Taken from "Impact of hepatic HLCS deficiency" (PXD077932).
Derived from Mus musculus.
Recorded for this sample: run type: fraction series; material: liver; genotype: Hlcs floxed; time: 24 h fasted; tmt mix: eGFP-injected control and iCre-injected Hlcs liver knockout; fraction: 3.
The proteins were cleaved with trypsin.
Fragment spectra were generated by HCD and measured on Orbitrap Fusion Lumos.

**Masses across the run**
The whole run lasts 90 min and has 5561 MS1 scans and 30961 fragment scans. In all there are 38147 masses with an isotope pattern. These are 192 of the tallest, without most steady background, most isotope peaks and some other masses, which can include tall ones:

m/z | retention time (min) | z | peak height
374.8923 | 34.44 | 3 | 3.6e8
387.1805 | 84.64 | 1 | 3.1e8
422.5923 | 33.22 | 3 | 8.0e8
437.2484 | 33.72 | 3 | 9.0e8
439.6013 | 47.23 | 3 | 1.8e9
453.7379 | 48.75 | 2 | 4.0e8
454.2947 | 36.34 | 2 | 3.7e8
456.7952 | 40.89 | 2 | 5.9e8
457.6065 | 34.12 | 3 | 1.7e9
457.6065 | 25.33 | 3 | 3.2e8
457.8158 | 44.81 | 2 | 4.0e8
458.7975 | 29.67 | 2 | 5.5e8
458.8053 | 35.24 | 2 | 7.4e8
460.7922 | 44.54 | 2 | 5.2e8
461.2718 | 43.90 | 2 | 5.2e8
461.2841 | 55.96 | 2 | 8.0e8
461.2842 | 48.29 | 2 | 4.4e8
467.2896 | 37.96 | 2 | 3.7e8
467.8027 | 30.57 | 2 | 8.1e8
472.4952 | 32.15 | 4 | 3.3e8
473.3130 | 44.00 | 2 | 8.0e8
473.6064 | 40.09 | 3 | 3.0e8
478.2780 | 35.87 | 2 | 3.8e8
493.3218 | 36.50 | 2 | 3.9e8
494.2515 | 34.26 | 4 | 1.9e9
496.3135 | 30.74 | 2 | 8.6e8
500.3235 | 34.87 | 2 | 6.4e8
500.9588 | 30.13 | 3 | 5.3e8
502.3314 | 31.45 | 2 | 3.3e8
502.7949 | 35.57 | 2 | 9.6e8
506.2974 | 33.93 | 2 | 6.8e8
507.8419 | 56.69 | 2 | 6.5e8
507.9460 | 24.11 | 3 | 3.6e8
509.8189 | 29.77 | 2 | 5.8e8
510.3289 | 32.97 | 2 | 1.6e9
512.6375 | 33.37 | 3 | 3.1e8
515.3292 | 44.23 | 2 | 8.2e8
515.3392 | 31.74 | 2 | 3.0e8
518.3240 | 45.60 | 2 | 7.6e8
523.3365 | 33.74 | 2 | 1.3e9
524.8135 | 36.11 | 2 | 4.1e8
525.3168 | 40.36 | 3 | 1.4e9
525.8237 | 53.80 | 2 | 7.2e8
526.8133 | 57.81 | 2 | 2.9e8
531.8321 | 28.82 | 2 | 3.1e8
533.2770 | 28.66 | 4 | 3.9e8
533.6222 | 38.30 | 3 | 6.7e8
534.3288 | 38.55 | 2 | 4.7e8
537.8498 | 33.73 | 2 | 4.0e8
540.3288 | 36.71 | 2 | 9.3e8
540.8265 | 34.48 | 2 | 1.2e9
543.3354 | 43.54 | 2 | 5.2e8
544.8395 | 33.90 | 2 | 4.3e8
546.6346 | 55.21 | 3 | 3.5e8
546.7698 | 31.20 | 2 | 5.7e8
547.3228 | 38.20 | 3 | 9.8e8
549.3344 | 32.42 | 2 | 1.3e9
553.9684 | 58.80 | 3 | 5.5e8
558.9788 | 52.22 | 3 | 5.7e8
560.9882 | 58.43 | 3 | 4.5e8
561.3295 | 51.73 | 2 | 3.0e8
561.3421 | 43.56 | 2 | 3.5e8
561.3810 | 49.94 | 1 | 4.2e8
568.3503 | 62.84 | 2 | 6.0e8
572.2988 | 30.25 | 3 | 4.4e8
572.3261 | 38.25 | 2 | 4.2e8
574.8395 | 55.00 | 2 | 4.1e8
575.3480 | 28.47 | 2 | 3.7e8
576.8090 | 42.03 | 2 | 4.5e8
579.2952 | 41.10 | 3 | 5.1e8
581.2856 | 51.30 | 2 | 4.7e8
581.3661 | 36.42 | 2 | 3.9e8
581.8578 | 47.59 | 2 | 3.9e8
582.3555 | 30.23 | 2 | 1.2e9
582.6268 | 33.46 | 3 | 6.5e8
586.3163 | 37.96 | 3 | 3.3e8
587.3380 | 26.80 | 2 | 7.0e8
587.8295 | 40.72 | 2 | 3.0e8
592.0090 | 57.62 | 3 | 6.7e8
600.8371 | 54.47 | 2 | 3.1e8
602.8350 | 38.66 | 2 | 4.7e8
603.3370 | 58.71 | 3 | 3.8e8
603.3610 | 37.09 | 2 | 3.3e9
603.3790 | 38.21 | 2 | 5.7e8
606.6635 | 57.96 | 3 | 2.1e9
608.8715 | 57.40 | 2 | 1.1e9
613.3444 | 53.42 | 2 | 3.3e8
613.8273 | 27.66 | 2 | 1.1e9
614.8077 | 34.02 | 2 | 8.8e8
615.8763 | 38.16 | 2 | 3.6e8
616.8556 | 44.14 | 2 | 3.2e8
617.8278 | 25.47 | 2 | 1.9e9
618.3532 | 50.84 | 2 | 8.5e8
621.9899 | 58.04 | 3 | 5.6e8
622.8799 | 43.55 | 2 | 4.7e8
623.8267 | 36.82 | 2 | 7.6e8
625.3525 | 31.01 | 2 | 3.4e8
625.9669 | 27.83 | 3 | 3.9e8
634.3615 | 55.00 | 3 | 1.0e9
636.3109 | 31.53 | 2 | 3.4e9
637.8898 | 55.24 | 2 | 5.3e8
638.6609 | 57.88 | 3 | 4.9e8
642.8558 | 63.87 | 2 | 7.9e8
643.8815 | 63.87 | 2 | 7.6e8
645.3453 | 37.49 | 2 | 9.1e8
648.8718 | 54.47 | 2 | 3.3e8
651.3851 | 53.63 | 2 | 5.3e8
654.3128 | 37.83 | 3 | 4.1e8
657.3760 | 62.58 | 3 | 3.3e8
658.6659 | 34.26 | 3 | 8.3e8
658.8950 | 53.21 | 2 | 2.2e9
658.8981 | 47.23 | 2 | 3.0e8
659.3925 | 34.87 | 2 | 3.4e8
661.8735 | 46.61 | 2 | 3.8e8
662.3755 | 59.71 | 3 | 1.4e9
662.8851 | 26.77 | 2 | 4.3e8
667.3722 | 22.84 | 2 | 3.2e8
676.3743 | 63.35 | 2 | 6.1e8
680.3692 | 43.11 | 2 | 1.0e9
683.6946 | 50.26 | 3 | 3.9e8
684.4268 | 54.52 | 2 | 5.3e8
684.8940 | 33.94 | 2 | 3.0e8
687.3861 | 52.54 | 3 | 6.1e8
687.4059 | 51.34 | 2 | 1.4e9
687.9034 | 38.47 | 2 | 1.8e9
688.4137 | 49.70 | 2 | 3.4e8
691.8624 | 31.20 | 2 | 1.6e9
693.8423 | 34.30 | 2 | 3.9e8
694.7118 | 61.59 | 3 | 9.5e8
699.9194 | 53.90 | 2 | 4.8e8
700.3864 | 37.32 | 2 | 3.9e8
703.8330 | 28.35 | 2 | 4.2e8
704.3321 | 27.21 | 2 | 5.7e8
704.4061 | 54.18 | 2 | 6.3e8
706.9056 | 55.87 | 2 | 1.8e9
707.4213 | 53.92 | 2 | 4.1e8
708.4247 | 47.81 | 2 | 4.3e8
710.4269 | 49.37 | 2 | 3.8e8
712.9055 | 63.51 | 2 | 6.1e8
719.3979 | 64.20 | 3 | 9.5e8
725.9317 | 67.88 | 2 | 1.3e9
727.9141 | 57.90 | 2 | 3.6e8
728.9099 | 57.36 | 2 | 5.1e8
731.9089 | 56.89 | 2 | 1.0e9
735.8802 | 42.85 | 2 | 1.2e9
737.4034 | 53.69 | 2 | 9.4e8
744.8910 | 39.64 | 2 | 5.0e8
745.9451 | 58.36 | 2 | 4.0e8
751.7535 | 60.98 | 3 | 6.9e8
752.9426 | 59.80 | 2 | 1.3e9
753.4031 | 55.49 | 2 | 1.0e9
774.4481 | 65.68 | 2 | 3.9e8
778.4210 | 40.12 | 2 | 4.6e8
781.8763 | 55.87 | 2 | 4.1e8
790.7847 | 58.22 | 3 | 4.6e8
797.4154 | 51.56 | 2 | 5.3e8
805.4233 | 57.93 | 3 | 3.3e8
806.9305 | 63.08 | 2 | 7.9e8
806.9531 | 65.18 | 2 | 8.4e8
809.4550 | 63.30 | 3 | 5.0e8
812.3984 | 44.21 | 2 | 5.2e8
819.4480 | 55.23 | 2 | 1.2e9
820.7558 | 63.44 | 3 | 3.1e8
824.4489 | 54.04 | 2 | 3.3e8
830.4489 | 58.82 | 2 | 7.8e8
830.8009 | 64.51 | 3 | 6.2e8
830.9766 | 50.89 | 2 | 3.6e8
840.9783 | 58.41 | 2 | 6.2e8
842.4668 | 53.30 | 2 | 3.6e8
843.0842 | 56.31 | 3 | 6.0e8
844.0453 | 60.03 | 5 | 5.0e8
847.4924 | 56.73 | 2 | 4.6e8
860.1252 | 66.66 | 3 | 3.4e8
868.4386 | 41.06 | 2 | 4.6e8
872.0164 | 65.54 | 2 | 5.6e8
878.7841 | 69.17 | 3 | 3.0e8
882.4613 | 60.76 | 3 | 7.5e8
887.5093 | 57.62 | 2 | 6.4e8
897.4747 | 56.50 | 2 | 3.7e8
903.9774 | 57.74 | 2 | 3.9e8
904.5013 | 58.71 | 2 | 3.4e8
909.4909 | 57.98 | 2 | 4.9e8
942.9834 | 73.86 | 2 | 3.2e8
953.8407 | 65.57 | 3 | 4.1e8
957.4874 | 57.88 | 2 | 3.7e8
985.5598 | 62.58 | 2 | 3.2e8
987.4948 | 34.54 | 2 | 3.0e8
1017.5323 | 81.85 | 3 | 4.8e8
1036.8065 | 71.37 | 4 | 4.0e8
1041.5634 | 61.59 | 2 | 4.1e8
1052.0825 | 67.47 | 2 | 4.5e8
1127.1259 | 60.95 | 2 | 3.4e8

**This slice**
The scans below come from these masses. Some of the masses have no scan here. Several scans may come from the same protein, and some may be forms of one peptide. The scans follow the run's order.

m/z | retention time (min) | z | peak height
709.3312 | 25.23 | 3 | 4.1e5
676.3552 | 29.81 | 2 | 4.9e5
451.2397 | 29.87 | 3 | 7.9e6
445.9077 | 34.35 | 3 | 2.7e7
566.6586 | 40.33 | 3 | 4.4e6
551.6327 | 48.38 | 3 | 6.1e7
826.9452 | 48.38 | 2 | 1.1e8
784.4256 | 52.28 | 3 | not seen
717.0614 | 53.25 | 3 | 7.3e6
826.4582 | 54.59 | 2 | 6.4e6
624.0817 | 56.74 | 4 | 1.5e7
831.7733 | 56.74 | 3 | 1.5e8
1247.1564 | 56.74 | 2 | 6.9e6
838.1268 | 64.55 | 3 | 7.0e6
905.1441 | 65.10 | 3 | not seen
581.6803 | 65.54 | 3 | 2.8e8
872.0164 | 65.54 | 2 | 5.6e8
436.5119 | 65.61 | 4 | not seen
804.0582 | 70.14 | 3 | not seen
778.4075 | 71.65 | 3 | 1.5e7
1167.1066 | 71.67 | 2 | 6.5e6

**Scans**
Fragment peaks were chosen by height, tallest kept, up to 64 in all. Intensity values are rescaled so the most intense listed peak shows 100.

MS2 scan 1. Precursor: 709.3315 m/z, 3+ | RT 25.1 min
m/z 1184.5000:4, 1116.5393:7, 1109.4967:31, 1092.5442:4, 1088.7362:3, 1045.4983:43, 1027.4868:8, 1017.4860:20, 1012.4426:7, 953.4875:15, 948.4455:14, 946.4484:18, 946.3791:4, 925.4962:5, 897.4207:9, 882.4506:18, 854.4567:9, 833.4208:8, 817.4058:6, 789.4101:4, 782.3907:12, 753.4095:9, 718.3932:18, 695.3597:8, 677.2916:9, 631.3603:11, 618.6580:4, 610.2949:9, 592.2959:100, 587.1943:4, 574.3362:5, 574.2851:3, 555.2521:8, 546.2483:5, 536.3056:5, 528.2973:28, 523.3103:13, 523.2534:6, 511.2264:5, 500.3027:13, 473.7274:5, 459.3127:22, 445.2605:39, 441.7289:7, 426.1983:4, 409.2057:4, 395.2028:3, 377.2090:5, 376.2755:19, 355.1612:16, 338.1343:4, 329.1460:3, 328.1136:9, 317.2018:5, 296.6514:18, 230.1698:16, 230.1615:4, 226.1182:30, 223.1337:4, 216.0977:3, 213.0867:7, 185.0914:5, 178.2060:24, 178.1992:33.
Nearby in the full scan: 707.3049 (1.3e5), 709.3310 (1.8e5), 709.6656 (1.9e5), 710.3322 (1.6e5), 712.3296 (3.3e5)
ID: [TMT6plex]-SQM[Oxidation]PQEAPDDSGDM[Oxidation]K[TMT6plex]
Confidence: 0.99
From: Ankycorbin (Rai14, Q9EP71)
Assigned peaks:
* 230.1698 = cleaved tag
* 317.2018 = b(1)
* 328.1136 = internal PDD
* 329.1460 = internal QEA
* 355.1612 = internal PQE
* 376.2755 = y(1)
* 426.1983 = internal PQEA
* 445.2605 = b(2)
* 459.3127 = y(2)-CH4SO
* 523.2534 = y(8)-CH4SO^2+
* 523.3103 = y(2)
* 528.2973 = b(3)-CH4SO
* 546.2483 = y(8)-H2O^2+
* 555.2521 = y(8)^2+
* 574.2851 = b(3)-H2O
* 574.3362 = y(3)-CH4SO
* 587.1943 = internal PDDSGD
* 592.2959 = b(3)
* 631.3603 = y(4)-CH4SO
* 695.3597 = y(4)
* 718.3932 = y(5)-CH4SO
* 753.4095 = b(5)-CH4SO
* 782.3907 = y(5)
* 789.4101 = a(5)
* 817.4058 = b(5)
* 833.4208 = y(6)-CH4SO
* 882.4506 = b(6)-CH4SO
* 897.4207 = y(6)
* 946.4484 = b(6)
* 948.4455 = y(7)-CH4SO
* 953.4875 = b(7)-CH4SO
* 1012.4426 = y(7)
* 1017.4860 = b(7)
* 1045.4983 = y(8)-CH4SO
* 1109.4967 = y(8)
* 1116.5393 = y(9)-CH4SO

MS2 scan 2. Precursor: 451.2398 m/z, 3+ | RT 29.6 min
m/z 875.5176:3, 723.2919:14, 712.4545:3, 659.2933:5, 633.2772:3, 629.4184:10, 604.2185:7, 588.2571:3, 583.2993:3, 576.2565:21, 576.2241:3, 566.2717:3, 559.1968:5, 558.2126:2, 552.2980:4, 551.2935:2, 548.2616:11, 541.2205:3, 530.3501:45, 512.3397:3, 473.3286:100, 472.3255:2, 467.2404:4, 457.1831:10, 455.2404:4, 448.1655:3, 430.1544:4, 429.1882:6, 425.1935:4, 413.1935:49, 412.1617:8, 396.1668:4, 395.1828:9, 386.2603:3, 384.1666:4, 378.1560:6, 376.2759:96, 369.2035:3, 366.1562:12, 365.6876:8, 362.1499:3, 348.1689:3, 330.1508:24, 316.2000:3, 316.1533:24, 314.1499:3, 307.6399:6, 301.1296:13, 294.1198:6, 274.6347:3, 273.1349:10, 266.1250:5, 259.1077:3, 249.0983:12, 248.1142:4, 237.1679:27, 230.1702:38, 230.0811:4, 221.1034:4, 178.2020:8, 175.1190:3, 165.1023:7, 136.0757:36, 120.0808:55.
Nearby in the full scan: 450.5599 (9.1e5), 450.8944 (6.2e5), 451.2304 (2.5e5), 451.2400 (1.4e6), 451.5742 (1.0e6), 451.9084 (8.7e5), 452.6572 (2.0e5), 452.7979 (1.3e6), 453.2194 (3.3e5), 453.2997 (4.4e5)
ID: FQHYM[Oxidation]VGPK[TMT6plex]
Confidence: 0.99
From: Indolethylamine N-methyltransferase (Inmt, P40936)
Assigned peaks:
* 120.0808 = imm. F
* 136.0757 = imm. Y
* 230.1702 = cleaved tag
* 237.1679 = y(2)^2+
* 259.1077 = b(2)-NH3
* 266.1250 = internal QH
* 273.1349 = internal HY-CO
* 301.1296 = internal HY
* 362.1499 = b(5)^2+
* 376.2759 = y(1)
* 395.1828 = b(3)-H2O
* 396.1668 = b(3)-NH3
* 413.1935 = b(3)
* 429.1882 = internal QHY
* 448.1655 = internal HYM[Oxidation]
* 473.3286 = y(2)
* 512.3397 = y(3)-H2O
* 530.3501 = y(3)
* 548.2616 = a(4)
* 576.2241 = internal QHYM[Oxidation]
* 576.2565 = b(4)
* 629.4184 = y(4)
* 659.2933 = b(5)-CH4SO
* 712.4545 = y(5)-CH4SO
* 723.2919 = b(5)
* 875.5176 = y(6)-CH4SO

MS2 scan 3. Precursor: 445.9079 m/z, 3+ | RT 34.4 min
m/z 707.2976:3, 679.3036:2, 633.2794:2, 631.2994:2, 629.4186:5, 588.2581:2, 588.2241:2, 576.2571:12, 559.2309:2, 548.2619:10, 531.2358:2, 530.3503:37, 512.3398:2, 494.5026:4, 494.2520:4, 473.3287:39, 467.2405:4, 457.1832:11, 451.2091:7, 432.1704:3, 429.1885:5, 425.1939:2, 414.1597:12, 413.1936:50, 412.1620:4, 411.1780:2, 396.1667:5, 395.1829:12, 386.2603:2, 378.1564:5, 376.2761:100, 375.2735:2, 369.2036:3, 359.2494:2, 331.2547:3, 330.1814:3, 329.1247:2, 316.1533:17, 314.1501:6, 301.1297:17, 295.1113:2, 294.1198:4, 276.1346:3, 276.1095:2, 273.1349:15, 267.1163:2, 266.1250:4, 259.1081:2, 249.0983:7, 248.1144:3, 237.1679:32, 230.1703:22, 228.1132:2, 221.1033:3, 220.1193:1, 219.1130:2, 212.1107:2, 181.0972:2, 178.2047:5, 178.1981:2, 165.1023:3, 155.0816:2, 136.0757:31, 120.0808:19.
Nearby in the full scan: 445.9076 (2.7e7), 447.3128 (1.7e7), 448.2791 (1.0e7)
Against scan 2, this peptide measures about 16.00 Da lighter. Recurring here: scan 2's b(3), b(4), y(1), y(2), y(2)^2+, y(3) and y(4). Shifted by that mass: that scan's b(5) to 707.2976.
ID: FQHYMVGPK[TMT6plex]
Confidence: 0.99
From: Indolethylamine N-methyltransferase (Inmt, P40936)
Assigned peaks:
* 120.0808 = imm. F
* 136.0757 = imm. Y
* 155.0816 = internal GP
* 230.1703 = cleaved tag
* 237.1679 = y(2)^2+
* 259.1081 = b(2)-NH3
* 266.1250 = internal QH
* 267.1163 = internal YM-CO
* 273.1349 = internal HY-CO
* 276.1346 = b(2)
* 295.1113 = internal YM
* 301.1297 = internal HY
* 359.2494 = y(1)-NH3
* 376.2761 = y(1)
* 395.1829 = b(3)-H2O
* 396.1667 = b(3)-NH3
* 413.1936 = b(3)
* 429.1885 = internal QHY
* 432.1704 = internal HYM
* 473.3287 = y(2)
* 512.3398 = y(3)-H2O
* 530.3503 = y(3)
* 531.2358 = internal HYMV
* 548.2619 = a(4)
* 559.2309 = b(4)-NH3
* 576.2571 = b(4)
* 629.4186 = y(4)
* 679.3036 = a(5)
* 707.2976 = b(5)

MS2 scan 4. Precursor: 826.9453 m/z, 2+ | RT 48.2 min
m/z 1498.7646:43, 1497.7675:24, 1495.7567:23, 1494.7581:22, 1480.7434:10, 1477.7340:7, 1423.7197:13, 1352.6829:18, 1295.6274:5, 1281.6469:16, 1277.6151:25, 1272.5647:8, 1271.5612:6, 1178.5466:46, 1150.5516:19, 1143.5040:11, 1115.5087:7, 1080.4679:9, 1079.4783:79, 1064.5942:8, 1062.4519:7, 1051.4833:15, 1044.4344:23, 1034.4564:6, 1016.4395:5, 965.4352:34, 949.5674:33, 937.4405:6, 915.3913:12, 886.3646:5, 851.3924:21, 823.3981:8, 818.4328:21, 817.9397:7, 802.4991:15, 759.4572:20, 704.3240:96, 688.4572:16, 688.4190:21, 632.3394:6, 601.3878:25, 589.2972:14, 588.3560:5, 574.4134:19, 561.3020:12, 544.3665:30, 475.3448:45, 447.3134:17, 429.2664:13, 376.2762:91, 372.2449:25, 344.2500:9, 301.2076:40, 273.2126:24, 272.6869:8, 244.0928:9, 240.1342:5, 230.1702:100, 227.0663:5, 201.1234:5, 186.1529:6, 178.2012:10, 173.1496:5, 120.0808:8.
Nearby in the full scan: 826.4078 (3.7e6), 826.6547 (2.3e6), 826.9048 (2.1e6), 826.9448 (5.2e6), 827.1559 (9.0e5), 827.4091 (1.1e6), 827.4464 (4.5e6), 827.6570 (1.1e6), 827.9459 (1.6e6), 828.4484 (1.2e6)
ID: [TMT6plex]-AAGC[Carbamidomethyl]DFNNVVK[TMT6plex]
Confidence: 0.99
From: 2-iminobutanoate/2-iminopropanoate deaminase (Rida, P52760)
Assigned peaks:
* 120.0808 = imm. F
* 230.1702 = cleaved tag
* 273.2126 = a(1)
* 301.2076 = b(1)
* 344.2500 = a(2)
* 372.2449 = b(2)
* 376.2762 = y(1)
* 429.2664 = b(3)
* 475.3448 = y(2)
* 561.3020 = a(4)
* 574.4134 = y(3)
* 589.2972 = b(4)
* 688.4572 = y(4)
* 704.3240 = b(5)
* 802.4991 = y(5)
* 817.9397 = precursor-H2O^2+
* 818.4328 = precursor-NH3^2+
* 823.3981 = a(6)
* 851.3924 = b(6)
* 937.4405 = a(7)
* 949.5674 = y(6)
* 965.4352 = b(7)
* 1051.4833 = a(8)
* 1062.4519 = b(8)-NH3
* 1064.5942 = y(7)
* 1079.4783 = b(8)
* 1150.5516 = a(9)
* 1178.5466 = b(9)
* 1277.6151 = b(10)
* 1281.6469 = y(9)
* 1352.6829 = y(10)

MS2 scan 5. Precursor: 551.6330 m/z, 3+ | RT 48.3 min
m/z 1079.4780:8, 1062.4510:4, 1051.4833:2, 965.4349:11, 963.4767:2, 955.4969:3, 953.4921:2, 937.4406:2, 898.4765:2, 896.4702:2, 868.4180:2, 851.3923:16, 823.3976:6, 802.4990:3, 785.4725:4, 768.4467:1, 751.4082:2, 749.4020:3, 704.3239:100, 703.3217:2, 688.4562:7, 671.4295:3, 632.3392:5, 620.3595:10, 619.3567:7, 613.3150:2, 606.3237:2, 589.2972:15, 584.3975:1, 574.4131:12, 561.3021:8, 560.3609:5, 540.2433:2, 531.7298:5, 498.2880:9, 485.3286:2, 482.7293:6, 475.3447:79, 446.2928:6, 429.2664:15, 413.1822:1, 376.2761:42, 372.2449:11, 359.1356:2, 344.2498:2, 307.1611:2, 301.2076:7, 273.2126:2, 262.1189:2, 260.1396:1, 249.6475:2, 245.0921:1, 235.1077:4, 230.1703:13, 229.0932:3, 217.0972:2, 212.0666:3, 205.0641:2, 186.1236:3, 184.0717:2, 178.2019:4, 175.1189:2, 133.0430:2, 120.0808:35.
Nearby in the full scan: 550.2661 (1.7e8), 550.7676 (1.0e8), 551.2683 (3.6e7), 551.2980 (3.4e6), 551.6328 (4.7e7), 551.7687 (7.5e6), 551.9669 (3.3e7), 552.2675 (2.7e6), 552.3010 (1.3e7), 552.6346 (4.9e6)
Same neutral mass as scan 4, at another charge and at about the same time. The peaks in common include that scan's b(6), b(7), b(8), y(1), y(2), y(3), y(4) and y(5).
ID: [TMT6plex]-AAGC[Carbamidomethyl]DFNNVVK[TMT6plex]
Confidence: 0.99
From: 2-iminobutanoate/2-iminopropanoate deaminase (Rida, P52760)
Assigned peaks:
* 120.0808 = imm. F
* 133.0430 = imm. C(cam)
* 229.0932 = internal NN
* 230.1703 = cleaved tag
* 262.1189 = internal FN
* 273.2126 = a(1)
* 301.2076 = b(1)
* 344.2498 = a(2)
* 372.2449 = b(2)
* 376.2761 = y(1)
* 429.2664 = b(3)
* 475.3447 = y(2)
* 561.3021 = a(4)
* 574.4131 = y(3)
* 589.2972 = b(4)
* 671.4295 = y(4)-NH3
* 688.4562 = y(4)
* 704.3239 = b(5)
* 785.4725 = y(5)-NH3
* 802.4990 = y(5)
* 823.3976 = a(6)
* 851.3923 = b(6)
* 937.4406 = a(7)
* 965.4349 = b(7)
* 1051.4833 = a(8)
* 1062.4510 = b(8)-NH3
* 1079.4780 = b(8)

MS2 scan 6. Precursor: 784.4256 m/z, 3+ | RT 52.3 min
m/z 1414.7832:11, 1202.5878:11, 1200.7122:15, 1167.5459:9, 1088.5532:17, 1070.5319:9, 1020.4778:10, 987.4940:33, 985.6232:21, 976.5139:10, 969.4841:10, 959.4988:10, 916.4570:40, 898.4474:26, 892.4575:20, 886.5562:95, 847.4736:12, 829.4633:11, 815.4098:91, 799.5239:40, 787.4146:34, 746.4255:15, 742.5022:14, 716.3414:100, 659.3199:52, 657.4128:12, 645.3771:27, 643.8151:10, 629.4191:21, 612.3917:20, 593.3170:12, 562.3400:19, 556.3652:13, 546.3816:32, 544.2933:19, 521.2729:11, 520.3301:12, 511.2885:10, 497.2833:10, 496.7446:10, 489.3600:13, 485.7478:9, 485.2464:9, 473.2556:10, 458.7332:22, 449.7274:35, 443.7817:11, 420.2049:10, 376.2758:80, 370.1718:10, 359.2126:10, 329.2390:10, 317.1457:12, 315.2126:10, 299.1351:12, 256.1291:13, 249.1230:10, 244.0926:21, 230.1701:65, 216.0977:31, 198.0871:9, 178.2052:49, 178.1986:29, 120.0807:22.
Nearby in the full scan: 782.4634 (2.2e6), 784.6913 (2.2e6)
ID: unidentified

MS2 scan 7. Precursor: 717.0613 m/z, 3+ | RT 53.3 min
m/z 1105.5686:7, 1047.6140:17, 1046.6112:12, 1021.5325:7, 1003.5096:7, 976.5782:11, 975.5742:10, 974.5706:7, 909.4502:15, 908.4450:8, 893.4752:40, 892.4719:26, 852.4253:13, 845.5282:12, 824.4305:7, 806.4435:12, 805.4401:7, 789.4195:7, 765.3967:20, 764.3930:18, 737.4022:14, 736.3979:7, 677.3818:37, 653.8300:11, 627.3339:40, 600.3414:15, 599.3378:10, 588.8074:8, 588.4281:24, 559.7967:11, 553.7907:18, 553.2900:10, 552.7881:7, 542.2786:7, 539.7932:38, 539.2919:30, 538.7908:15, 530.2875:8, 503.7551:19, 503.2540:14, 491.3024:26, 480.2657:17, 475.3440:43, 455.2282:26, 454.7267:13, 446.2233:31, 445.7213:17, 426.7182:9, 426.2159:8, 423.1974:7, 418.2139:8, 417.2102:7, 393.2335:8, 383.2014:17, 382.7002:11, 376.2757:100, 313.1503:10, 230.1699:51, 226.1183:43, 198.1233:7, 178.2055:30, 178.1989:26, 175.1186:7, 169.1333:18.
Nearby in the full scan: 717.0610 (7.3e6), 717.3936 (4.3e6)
ID: [TMT6plex]-YSFHSGPVAEQEIVK[TMT6plex]
Confidence: 0.99
From: Indolethylamine N-methyltransferase (Inmt, P40936)
Assigned peaks:
* 230.1699 = cleaved tag
* 376.2757 = y(1)
* 382.7002 = b(4)^2+
* 393.2335 = b(1)
* 417.2102 = b(5)-H2O^2+
* 426.2159 = b(5)^2+
* 445.7213 = b(6)-H2O^2+
* 454.7267 = b(6)^2+
* 475.3440 = y(2)
* 480.2657 = b(2)
* 503.2540 = b(7)^2+
* 552.7881 = b(8)^2+
* 588.4281 = y(3)
* 599.3378 = a(3)
* 627.3339 = b(3)
* 736.3979 = a(4)
* 764.3930 = b(4)
* 845.5282 = y(5)
* 908.4450 = b(6)
* 974.5706 = y(6)

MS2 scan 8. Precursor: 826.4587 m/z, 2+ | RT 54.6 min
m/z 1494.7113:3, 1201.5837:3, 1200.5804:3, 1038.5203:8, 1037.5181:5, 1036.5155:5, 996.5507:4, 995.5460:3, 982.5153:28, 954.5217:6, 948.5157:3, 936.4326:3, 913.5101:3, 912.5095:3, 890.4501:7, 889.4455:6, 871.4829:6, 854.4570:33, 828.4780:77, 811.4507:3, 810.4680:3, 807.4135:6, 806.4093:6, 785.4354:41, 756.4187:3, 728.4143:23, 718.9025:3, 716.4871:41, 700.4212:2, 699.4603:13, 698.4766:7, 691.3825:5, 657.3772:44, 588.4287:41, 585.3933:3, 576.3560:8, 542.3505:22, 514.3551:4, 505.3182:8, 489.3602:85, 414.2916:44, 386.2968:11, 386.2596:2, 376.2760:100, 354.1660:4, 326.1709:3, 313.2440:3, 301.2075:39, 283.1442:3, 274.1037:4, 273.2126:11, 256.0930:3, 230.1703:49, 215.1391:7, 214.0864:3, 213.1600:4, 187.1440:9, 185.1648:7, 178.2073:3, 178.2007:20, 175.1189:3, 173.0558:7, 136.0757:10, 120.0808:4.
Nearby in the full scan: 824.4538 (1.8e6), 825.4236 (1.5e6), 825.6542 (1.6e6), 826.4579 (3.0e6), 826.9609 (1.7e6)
ID: [TMT6plex]-AIQDAGC[Trioxidation]QVLK[TMT6plex]
Confidence: 0.90
From: Indolethylamine N-methyltransferase (Inmt, P40936)
Assigned peaks:
* 185.1648 = internal VL-CO
* 213.1600 = internal VL
* 230.1703 = cleaved tag
* 273.2126 = a(1)
* 301.2075 = b(1)
* 376.2760 = y(1)
* 386.2968 = a(2)
* 414.2916 = b(2)
* 489.3602 = y(2)
* 514.3551 = a(3)
* 542.3505 = b(3)
* 588.4287 = y(3)
* 657.3772 = b(4)
* 698.4766 = y(4)-H2O
* 699.4603 = y(4)-NH3
* 700.4212 = a(5)
* 716.4871 = y(4)
* 728.4143 = b(5)
* 785.4354 = b(6)
* 936.4326 = b(7)
* 995.5460 = y(7)
* 996.5507 = y(7) isotope

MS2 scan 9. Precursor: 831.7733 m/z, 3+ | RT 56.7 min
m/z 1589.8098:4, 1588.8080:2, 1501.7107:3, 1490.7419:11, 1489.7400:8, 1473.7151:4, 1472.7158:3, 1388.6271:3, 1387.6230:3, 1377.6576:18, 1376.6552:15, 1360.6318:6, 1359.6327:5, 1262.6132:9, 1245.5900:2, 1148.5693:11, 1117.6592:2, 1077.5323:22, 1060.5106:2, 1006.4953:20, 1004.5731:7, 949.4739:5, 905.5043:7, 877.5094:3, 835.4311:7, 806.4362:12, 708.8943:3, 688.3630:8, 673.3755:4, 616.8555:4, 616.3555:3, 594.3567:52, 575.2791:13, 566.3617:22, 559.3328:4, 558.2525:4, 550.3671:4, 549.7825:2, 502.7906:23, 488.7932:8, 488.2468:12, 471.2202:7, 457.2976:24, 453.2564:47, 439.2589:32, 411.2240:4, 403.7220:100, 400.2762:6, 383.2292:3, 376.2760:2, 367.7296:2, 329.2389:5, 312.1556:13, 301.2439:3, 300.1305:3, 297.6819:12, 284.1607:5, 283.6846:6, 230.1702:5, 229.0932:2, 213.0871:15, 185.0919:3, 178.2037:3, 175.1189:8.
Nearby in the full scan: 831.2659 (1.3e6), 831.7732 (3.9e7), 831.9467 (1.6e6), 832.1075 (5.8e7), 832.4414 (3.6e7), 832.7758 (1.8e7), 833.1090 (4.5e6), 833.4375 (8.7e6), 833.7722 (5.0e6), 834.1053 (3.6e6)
ID: [TMT6plex]-VAGHPDVVINNAAGNFISPSER
Confidence: 0.99
From: 2,4-dienoyl-CoA reductase [(3E)-enoyl-CoA-producing], mitochondrial (Decr1, Q9CQ62)
Assigned peaks:
* 175.1189 = y(1)
* 185.0919 = internal SP
* 213.0871 = internal PD
* 229.0932 = internal NN
* 230.1702 = cleaved tag
* 297.6819 = b(4)^2+
* 300.1305 = internal NNA
* 301.2439 = a(1)
* 312.1556 = internal PDV
* 329.2389 = b(1)
* 400.2762 = b(2)
* 403.7220 = b(6)^2+
* 411.2240 = internal PDVV
* 453.2564 = b(7)^2+
* 457.2976 = b(3)
* 471.2202 = y(4)-NH3
* 488.2468 = y(4)
* 502.7906 = b(8)^2+
* 558.2525 = y(5)-NH3
* 559.3328 = b(9)^2+
* 566.3617 = a(4)
* 575.2791 = y(5)
* 594.3567 = b(4)
* 616.3555 = b(10)^2+
* 616.8555 = b(10)^2+ isotope
* 673.3755 = b(11)^2+
* 688.3630 = y(6)
* 708.8943 = b(12)^2+
* 806.4362 = b(6)
* 835.4311 = y(7)
* 877.5094 = a(7)
* 905.5043 = b(7)
* 949.4739 = y(8)
* 1004.5731 = b(8)
* 1006.4953 = y(9)
* 1060.5106 = y(10)-NH3
* 1077.5323 = y(10)
* 1117.6592 = b(9)
* 1148.5693 = y(11)
* 1245.5900 = y(12)-NH3
* 1262.6132 = y(12)
* 1359.6327 = y(13)-NH3
* 1360.6318 = y(13)-NH3 isotope
* 1376.6552 = y(13)
* 1377.6576 = y(13) isotope
* 1472.7158 = y(14)-NH3
* 1473.7151 = y(14)-NH3 isotope
* 1489.7400 = y(14)
* 1490.7419 = y(14) isotope
* 1588.8080 = y(15)

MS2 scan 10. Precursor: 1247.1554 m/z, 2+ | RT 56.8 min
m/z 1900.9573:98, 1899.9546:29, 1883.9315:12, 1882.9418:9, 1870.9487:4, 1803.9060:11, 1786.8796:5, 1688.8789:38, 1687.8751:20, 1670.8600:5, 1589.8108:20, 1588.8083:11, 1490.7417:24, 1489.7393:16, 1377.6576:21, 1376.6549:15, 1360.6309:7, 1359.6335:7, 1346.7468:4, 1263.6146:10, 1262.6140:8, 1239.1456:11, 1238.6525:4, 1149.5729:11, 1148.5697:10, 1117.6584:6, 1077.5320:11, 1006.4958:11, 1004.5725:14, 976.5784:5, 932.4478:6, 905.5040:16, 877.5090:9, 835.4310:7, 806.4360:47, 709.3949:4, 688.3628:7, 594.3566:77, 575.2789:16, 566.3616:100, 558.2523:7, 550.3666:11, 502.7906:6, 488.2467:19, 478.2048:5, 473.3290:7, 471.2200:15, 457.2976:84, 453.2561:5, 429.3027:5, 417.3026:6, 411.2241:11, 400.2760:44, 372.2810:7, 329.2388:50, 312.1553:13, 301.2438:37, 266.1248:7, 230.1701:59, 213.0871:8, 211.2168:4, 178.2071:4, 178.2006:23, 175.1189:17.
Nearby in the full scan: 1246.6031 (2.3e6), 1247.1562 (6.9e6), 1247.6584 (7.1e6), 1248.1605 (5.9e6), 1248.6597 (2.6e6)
The same neutral mass as scan 9, at another charge and at about the same time. Recurring here: that scan's y(7), y(9), y(10), y(11), y(12), y(13), y(14) and y(15).
ID: [TMT6plex]-VAGHPDVVINNAAGNFISPSER
Confidence: 0.99
From: 2,4-dienoyl-CoA reductase [(3E)-enoyl-CoA-producing], mitochondrial (Decr1, Q9CQ62)
Assigned peaks:
* 175.1189 = y(1)
* 213.0871 = internal PD
* 230.1701 = cleaved tag
* 266.1248 = internal AGH
* 301.2438 = a(1)
* 312.1553 = internal PDV
* 329.2388 = b(1)
* 372.2810 = a(2)
* 400.2760 = b(2)
* 411.2241 = internal PDVV
* 429.3027 = a(3)
* 457.2976 = b(3)
* 471.2200 = y(4)-NH3
* 488.2467 = y(4)
* 558.2523 = y(5)-NH3
* 566.3616 = a(4)
* 575.2789 = y(5)
* 594.3566 = b(4)
* 688.3628 = y(6)
* 806.4360 = b(6)
* 835.4310 = y(7)
* 877.5090 = a(7)
* 905.5040 = b(7)
* 932.4478 = y(8)-NH3
* 976.5784 = a(8)
* 1004.5725 = b(8)
* 1006.4958 = y(9)
* 1077.5320 = y(10)
* 1117.6584 = b(9)
* 1148.5697 = y(11)
* 1149.5729 = y(11) isotope
* 1238.6525 = precursor-NH3^2+
* 1239.1456 = precursor-NH3^2+ isotope
* 1262.6140 = y(12)
* 1263.6146 = y(12) isotope
* 1359.6335 = y(13)-NH3
* 1360.6309 = y(13)-NH3 isotope
* 1376.6549 = y(13)
* 1377.6576 = y(13) isotope
* 1489.7393 = y(14)
* 1490.7417 = y(14) isotope
* 1588.8083 = y(15)
* 1589.8108 = y(15) isotope
* 1670.8600 = y(16)-NH3
* 1687.8751 = y(16)
* 1688.8789 = y(16) isotope
* 1882.9418 = y(18)-NH3
* 1883.9315 = y(18)-NH3 isotope
* 1899.9546 = y(18)

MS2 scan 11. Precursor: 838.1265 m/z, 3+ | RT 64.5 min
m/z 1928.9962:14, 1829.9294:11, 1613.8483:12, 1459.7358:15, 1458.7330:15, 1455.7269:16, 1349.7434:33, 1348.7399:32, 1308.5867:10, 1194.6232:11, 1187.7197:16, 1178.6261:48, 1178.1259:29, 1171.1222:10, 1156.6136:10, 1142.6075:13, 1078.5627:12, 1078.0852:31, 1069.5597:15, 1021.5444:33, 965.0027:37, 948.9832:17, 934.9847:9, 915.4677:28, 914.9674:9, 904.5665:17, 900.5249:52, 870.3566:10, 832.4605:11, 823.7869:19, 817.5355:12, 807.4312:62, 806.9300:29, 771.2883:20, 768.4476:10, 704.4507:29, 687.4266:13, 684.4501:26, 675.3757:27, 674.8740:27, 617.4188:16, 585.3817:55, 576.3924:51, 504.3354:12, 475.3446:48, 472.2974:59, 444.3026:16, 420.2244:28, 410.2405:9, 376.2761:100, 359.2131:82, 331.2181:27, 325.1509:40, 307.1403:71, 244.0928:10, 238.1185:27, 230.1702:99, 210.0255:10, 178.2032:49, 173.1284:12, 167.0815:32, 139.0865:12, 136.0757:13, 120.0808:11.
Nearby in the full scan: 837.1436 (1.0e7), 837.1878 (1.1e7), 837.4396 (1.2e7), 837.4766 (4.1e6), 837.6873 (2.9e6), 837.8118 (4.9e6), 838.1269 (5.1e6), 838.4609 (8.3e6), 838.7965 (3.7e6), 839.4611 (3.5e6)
ID: [TMT6plex]-EIIVTDYTPQNLQELQK[TMT6plex] + a sodium ion in place of a proton (+21.982 Da) (site open)
Confidence: 0.90
From: Indolethylamine N-methyltransferase (Inmt, P40936)
Assigned peaks:
* 136.0757 = imm. Y
* 230.1702 = cleaved tag
* 331.2181 = a(1)
* 359.2131 = b(1)
* 376.2761 = y(1)
* 444.3026 = a(2)
* 472.2974 = b(2)
* 504.3354 = y(2)
* 585.3817 = b(3)
* 617.4188 = y(3)
* 674.8740 = y(9)^2+
* 675.3757 = y(9)^2+ isotope
* 684.4501 = b(4)
* 768.4476 = y(4)
* 806.9300 = y(11)^2+
* 832.4605 = precursor-NH3^3+
* 900.5249 = b(6)
* 914.9674 = y(13)^2+
* 1348.7399 = y(9)
* 1349.7434 = y(9) isotope

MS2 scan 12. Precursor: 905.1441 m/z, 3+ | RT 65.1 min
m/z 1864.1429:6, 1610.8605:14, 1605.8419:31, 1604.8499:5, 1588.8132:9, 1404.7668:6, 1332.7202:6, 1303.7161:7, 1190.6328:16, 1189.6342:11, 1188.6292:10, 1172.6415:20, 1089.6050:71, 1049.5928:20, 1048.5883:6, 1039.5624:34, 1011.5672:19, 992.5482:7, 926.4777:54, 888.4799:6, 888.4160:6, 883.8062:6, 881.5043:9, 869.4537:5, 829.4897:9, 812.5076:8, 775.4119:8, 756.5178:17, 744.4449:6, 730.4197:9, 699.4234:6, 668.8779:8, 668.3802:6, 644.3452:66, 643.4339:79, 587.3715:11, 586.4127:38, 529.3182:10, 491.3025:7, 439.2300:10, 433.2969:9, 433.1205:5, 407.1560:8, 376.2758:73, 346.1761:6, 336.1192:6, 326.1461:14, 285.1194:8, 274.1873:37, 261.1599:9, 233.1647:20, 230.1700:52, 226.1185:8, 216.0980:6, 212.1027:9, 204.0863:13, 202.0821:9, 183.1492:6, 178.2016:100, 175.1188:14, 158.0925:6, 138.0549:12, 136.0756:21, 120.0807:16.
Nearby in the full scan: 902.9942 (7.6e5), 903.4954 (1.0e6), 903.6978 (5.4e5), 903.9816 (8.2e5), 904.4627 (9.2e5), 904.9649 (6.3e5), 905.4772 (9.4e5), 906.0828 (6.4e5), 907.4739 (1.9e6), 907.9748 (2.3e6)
ID: [TMT6plex]-IGEDPQGIPNNLM[Oxidation]PYVSQVAIGR
Confidence: 0.90
From: UDP-glucose 4-epimerase (Gale, Q8R059)
Assigned peaks:
* 136.0756 = imm. Y
* 158.0925 = y(1)-NH3
* 175.1188 = y(1)
* 230.1700 = cleaved tag
* 326.1461 = internal PNN
* 439.2300 = internal IPNN
* 529.3182 = b(3)
* 644.3452 = b(4)
* 730.4197 = y(7)
* 829.4897 = y(8)
* 869.4537 = b(6)
* 883.8062 = precursor-CH4SO^3+
* 926.4777 = b(7)
* 992.5482 = y(9)
* 1011.5672 = a(8)
* 1039.5624 = b(8)
* 1089.6050 = y(10)
* 1172.6415 = y(11)-CH4SO
* 1610.8605 = y(15)-CH4SO

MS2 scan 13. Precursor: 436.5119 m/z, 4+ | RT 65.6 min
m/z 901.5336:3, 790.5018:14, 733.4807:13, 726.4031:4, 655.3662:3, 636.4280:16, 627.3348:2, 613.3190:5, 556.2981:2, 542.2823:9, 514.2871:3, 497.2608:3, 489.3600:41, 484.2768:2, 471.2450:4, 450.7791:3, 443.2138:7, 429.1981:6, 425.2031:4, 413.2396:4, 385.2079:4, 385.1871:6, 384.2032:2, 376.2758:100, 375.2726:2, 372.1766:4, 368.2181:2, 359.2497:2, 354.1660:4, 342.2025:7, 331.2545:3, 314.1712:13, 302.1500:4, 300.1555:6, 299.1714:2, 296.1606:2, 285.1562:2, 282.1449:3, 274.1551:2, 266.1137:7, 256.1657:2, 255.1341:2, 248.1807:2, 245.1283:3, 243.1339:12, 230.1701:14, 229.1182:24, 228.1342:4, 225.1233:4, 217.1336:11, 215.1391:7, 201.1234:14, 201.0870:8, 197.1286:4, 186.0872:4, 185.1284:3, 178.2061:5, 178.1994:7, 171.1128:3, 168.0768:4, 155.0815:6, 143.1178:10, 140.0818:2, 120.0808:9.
ID: VEIEAIAVQGPFIK[TMT6plex]
Confidence: 0.99
From: 2-iminobutanoate/2-iminopropanoate deaminase (Rida, P52760)
Assigned peaks:
* 120.0808 = imm. F
* 143.1178 = internal AV-CO
* 155.0815 = internal GP
* 171.1128 = internal AV
* 185.1284 = internal AI
* 186.0872 = internal QG
* 201.0870 = internal EA
* 201.1234 = a(2)
* 215.1391 = internal EI-CO
* 217.1336 = internal PF-CO
* 225.1233 = internal EI-H2O
* 228.1342 = internal VQ
* 229.1182 = b(2)
* 230.1701 = cleaved tag
* 243.1339 = internal EI
* 245.1283 = internal PF
* 256.1657 = internal AIA
* 285.1562 = internal VQG
* 296.1606 = internal IEA-H2O
* 299.1714 = internal AVQ
* 302.1500 = internal GPF
* 314.1712 = internal IEA
* 342.2025 = b(3)
* 354.1660 = internal EIE-H2O
* 359.2497 = y(1)-NH3
* 372.1766 = internal EIE
* 376.2758 = y(1)
* 385.2079 = internal EAIA
* 443.2138 = internal EIEA
* 471.2450 = b(4)
* 489.3600 = y(2)
* 514.2871 = a(5)
* 542.2823 = b(5)
* 636.4280 = y(3)
* 655.3662 = b(6)
* 726.4031 = b(7)
* 733.4807 = y(4)
* 790.5018 = y(5)
* 901.5336 = y(6)-NH3

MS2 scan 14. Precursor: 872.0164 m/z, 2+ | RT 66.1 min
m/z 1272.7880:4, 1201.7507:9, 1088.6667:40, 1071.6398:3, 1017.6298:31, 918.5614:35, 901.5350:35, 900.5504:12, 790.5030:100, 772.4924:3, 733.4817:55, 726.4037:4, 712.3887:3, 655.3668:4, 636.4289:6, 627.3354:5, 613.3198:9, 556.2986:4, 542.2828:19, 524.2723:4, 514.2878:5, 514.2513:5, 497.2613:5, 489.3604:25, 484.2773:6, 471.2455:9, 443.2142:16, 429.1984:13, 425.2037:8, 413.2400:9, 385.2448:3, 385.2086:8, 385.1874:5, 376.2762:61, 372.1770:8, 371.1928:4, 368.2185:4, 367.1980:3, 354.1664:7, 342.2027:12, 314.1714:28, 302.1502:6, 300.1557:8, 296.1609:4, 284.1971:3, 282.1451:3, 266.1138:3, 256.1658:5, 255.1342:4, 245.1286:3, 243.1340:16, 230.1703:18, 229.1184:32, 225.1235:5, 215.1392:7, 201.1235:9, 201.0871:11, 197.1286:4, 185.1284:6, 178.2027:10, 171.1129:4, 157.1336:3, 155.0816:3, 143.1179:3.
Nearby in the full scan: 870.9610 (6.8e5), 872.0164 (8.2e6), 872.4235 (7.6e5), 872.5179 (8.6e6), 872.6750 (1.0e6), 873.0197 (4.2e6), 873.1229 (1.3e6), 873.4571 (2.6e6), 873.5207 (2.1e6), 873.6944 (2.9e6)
Same neutral mass as scan 13, in a different charge state and at about the same time. The peaks in common include that scan's b(5), b(6), b(7), y(1), y(2), y(3), y(4) and y(5).
ID: VEIEAIAVQGPFIK[TMT6plex]
Confidence: 0.99
From: 2-iminobutanoate/2-iminopropanoate deaminase (Rida, P52760)
Assigned peaks:
* 143.1179 = internal AV-CO
* 155.0816 = internal GP
* 157.1336 = internal AI-CO
* 171.1129 = internal AV
* 185.1284 = internal AI
* 201.0871 = internal EA
* 201.1235 = a(2)
* 215.1392 = internal EI-CO
* 225.1235 = internal EI-H2O
* 229.1184 = b(2)
* 230.1703 = cleaved tag
* 243.1340 = internal EI
* 245.1286 = internal PF
* 256.1658 = internal AIA
* 284.1971 = internal IAV
* 296.1609 = internal IEA-H2O
* 302.1502 = internal GPF
* 314.1714 = internal IEA
* 342.2027 = b(3)
* 354.1664 = internal EIE-H2O
* 372.1770 = internal EIE
* 376.2762 = y(1)
* 385.2086 = internal EAIA
* 443.2142 = internal EIEA
* 471.2455 = b(4)
* 489.3604 = y(2)
* 514.2878 = a(5)
* 524.2723 = b(5)-H2O
* 542.2828 = b(5)
* 636.4289 = y(3)
* 655.3668 = b(6)
* 726.4037 = b(7)
* 733.4817 = y(4)
* 790.5030 = y(5)
* 901.5350 = y(6)-NH3
* 918.5614 = y(6)
* 1017.6298 = y(7)
* 1071.6398 = y(8)-NH3
* 1088.6667 = y(8)
* 1201.7507 = y(9)
* 1272.7880 = y(10)

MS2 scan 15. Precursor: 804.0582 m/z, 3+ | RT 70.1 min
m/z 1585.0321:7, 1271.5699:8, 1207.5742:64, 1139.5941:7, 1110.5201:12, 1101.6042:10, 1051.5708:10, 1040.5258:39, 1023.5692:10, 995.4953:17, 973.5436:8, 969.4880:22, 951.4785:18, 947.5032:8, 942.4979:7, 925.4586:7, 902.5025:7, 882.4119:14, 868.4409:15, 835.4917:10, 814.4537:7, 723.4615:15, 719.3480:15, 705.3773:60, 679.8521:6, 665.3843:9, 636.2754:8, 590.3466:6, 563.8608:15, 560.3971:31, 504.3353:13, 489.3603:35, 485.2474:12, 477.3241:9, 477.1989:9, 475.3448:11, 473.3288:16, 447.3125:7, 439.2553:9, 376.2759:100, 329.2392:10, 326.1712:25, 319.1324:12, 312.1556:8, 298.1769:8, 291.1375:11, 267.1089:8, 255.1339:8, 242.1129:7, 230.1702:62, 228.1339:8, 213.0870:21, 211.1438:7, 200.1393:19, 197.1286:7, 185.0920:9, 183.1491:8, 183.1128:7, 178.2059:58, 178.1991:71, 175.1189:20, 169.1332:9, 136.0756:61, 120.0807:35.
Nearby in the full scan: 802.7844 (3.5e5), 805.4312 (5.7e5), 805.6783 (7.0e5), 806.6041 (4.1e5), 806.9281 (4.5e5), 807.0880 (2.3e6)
ID: [TMT6plex]-VFNDYTAVPDLYFENAM[Oxidation]R
Confidence: 0.99
From: Endothelin-converting enzyme 1 (Ece1, Q4PZA2)
Assigned peaks:
* 120.0807 = imm. F
* 136.0756 = imm. Y
* 175.1189 = y(1)
* 230.1702 = cleaved tag
* 312.1556 = internal VPD
* 326.1712 = internal PDL
* 329.2392 = b(1)
* 590.3466 = b(3)
* 636.2754 = y(5)
* 705.3773 = b(4)
* 719.3480 = y(6)-CH4SO
* 868.4409 = b(5)
* 882.4119 = y(7)-CH4SO
* 951.4785 = b(6)-H2O
* 969.4880 = b(6)
* 995.4953 = y(8)-CH4SO
* 1040.5258 = b(7)
* 1110.5201 = y(9)-CH4SO
* 1139.5941 = b(8)
* 1207.5742 = y(10)-CH4SO
* 1271.5699 = y(10)

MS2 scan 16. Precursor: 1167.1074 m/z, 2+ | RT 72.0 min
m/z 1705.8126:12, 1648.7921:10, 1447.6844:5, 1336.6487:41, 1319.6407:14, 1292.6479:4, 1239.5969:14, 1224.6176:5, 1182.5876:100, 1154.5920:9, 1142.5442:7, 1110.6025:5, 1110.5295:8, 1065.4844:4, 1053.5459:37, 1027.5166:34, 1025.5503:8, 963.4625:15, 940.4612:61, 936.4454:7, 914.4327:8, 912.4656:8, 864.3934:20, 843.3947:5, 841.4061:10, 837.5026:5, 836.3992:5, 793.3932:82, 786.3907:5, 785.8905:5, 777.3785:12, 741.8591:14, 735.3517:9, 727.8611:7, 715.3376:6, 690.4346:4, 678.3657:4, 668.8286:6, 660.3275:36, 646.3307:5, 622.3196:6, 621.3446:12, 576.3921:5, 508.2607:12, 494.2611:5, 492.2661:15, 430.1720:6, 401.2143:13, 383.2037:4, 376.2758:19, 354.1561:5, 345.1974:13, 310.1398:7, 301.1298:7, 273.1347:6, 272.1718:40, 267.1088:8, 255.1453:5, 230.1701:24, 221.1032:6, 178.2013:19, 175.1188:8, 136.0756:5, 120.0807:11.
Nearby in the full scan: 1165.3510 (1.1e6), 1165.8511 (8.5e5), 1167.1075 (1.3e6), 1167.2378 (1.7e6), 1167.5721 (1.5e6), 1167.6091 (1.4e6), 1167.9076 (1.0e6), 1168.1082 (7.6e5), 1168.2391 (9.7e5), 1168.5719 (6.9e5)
ID: [TMT6plex]-FDGGEEVFLSGEFNSLK[TMT6plex]
Confidence: 0.90
From: 2,4-dienoyl-CoA reductase [(3E)-enoyl-CoA-producing], mitochondrial (Decr1, Q9CQ62)
Assigned peaks:
* 120.0807 = imm. F
* 230.1701 = cleaved tag
* 376.2758 = y(1)
* 492.2661 = b(2)
* 576.3921 = y(3)
* 690.4346 = y(4)
* 735.3517 = b(5)
* 836.3992 = a(6)
* 837.5026 = y(5)
* 864.3934 = b(6)
* 912.4656 = y(15)-H2O^2+
* 963.4625 = b(7)
* 1110.5295 = b(8)
* 1110.6025 = y(8)
* 1292.6479 = b(10)-H2O
Apparently also in the isolation window: [TMT6plex]-DYLGDFIEHYAQLGPSQPPDLAQAQDEPR [z=3] - y(1) 175.1188, y(2) 272.1718, y(3) 401.2143, b(2) 508.2607, b(3) 621.3446, b(4) 678.3657, y(6) 715.3376, b(5) 793.3932, y(7) 843.3947, y(8) 914.4327, b(6) 940.4612, y(9) 1027.5166, b(7) 1053.5459, y(10) 1142.5442, b(8) 1182.5876, y(11) 1239.5969, b(9) 1319.6407, y(12) 1336.6487, y(15) 1648.7921, y(16) 1705.8126

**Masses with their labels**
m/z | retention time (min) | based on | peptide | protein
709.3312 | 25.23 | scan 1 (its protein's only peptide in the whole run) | [TMT6plex]-SQM[Oxidation]PQEAPDDSGDM[Oxidation]K[TMT6plex] | Rai14 (rests on one peptide)
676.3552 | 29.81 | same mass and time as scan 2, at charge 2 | FQHYM[Oxidation]VGPK[TMT6plex] | Inmt
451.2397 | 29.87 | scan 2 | FQHYM[Oxidation]VGPK[TMT6plex] | Inmt
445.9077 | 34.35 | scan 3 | FQHYMVGPK[TMT6plex] | Inmt
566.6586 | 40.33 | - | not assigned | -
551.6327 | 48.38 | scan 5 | [TMT6plex]-AAGC[Carbamidomethyl]DFNNVVK[TMT6plex] | Rida
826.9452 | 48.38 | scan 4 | [TMT6plex]-AAGC[Carbamidomethyl]DFNNVVK[TMT6plex] | Rida
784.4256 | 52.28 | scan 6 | not assigned | -
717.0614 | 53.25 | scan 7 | [TMT6plex]-YSFHSGPVAEQEIVK[TMT6plex] | Inmt
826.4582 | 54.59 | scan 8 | [TMT6plex]-AIQDAGC[Trioxidation]QVLK[TMT6plex] | Inmt
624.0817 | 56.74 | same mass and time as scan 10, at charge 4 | [TMT6plex]-VAGHPDVVINNAAGNFISPSER | Decr1
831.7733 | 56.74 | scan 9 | [TMT6plex]-VAGHPDVVINNAAGNFISPSER | Decr1
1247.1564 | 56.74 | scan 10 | [TMT6plex]-VAGHPDVVINNAAGNFISPSER | Decr1
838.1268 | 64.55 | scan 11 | [TMT6plex]-EIIVTDYTPQNLQELQK[TMT6plex] with a sodium ion in place of a proton (+21.982 Da) (unlocalised) | Inmt
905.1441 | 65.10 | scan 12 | [TMT6plex]-IGEDPQGIPNNLM[Oxidation]PYVSQVAIGR | Gale
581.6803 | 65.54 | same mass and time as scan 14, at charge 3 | VEIEAIAVQGPFIK[TMT6plex] | Rida
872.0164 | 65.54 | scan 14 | VEIEAIAVQGPFIK[TMT6plex] | Rida
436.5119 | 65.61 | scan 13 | VEIEAIAVQGPFIK[TMT6plex] | Rida
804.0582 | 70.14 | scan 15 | [TMT6plex]-VFNDYTAVPDLYFENAM[Oxidation]R | Ece1
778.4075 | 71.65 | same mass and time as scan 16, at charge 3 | [TMT6plex]-FDGGEEVFLSGEFNSLK[TMT6plex] | Decr1
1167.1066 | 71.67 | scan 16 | [TMT6plex]-FDGGEEVFLSGEFNSLK[TMT6plex] | Decr1

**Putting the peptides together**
- Scans 2, 3, 7, 8 and 11: 4 peptides of Indolethylamine N-methyltransferase (Inmt, P40936). These scans cover residues 26-40, 81-97, 202-210 and 225-235 of its 264 residues.
- Scans 4, 5, 13 and 14: 2 peptides of 2-iminobutanoate/2-iminopropanoate deaminase (Rida, P52760). These scans cover residues 68-78 and 121-134 of its 135 residues.
- Scans 9, 10 and 16: 2 peptides of 2,4-dienoyl-CoA reductase [(3E)-enoyl-CoA-producing], mitochondrial (Decr1, Q9CQ62). These scans cover residues 134-155 and 299-315 of its 335 residues.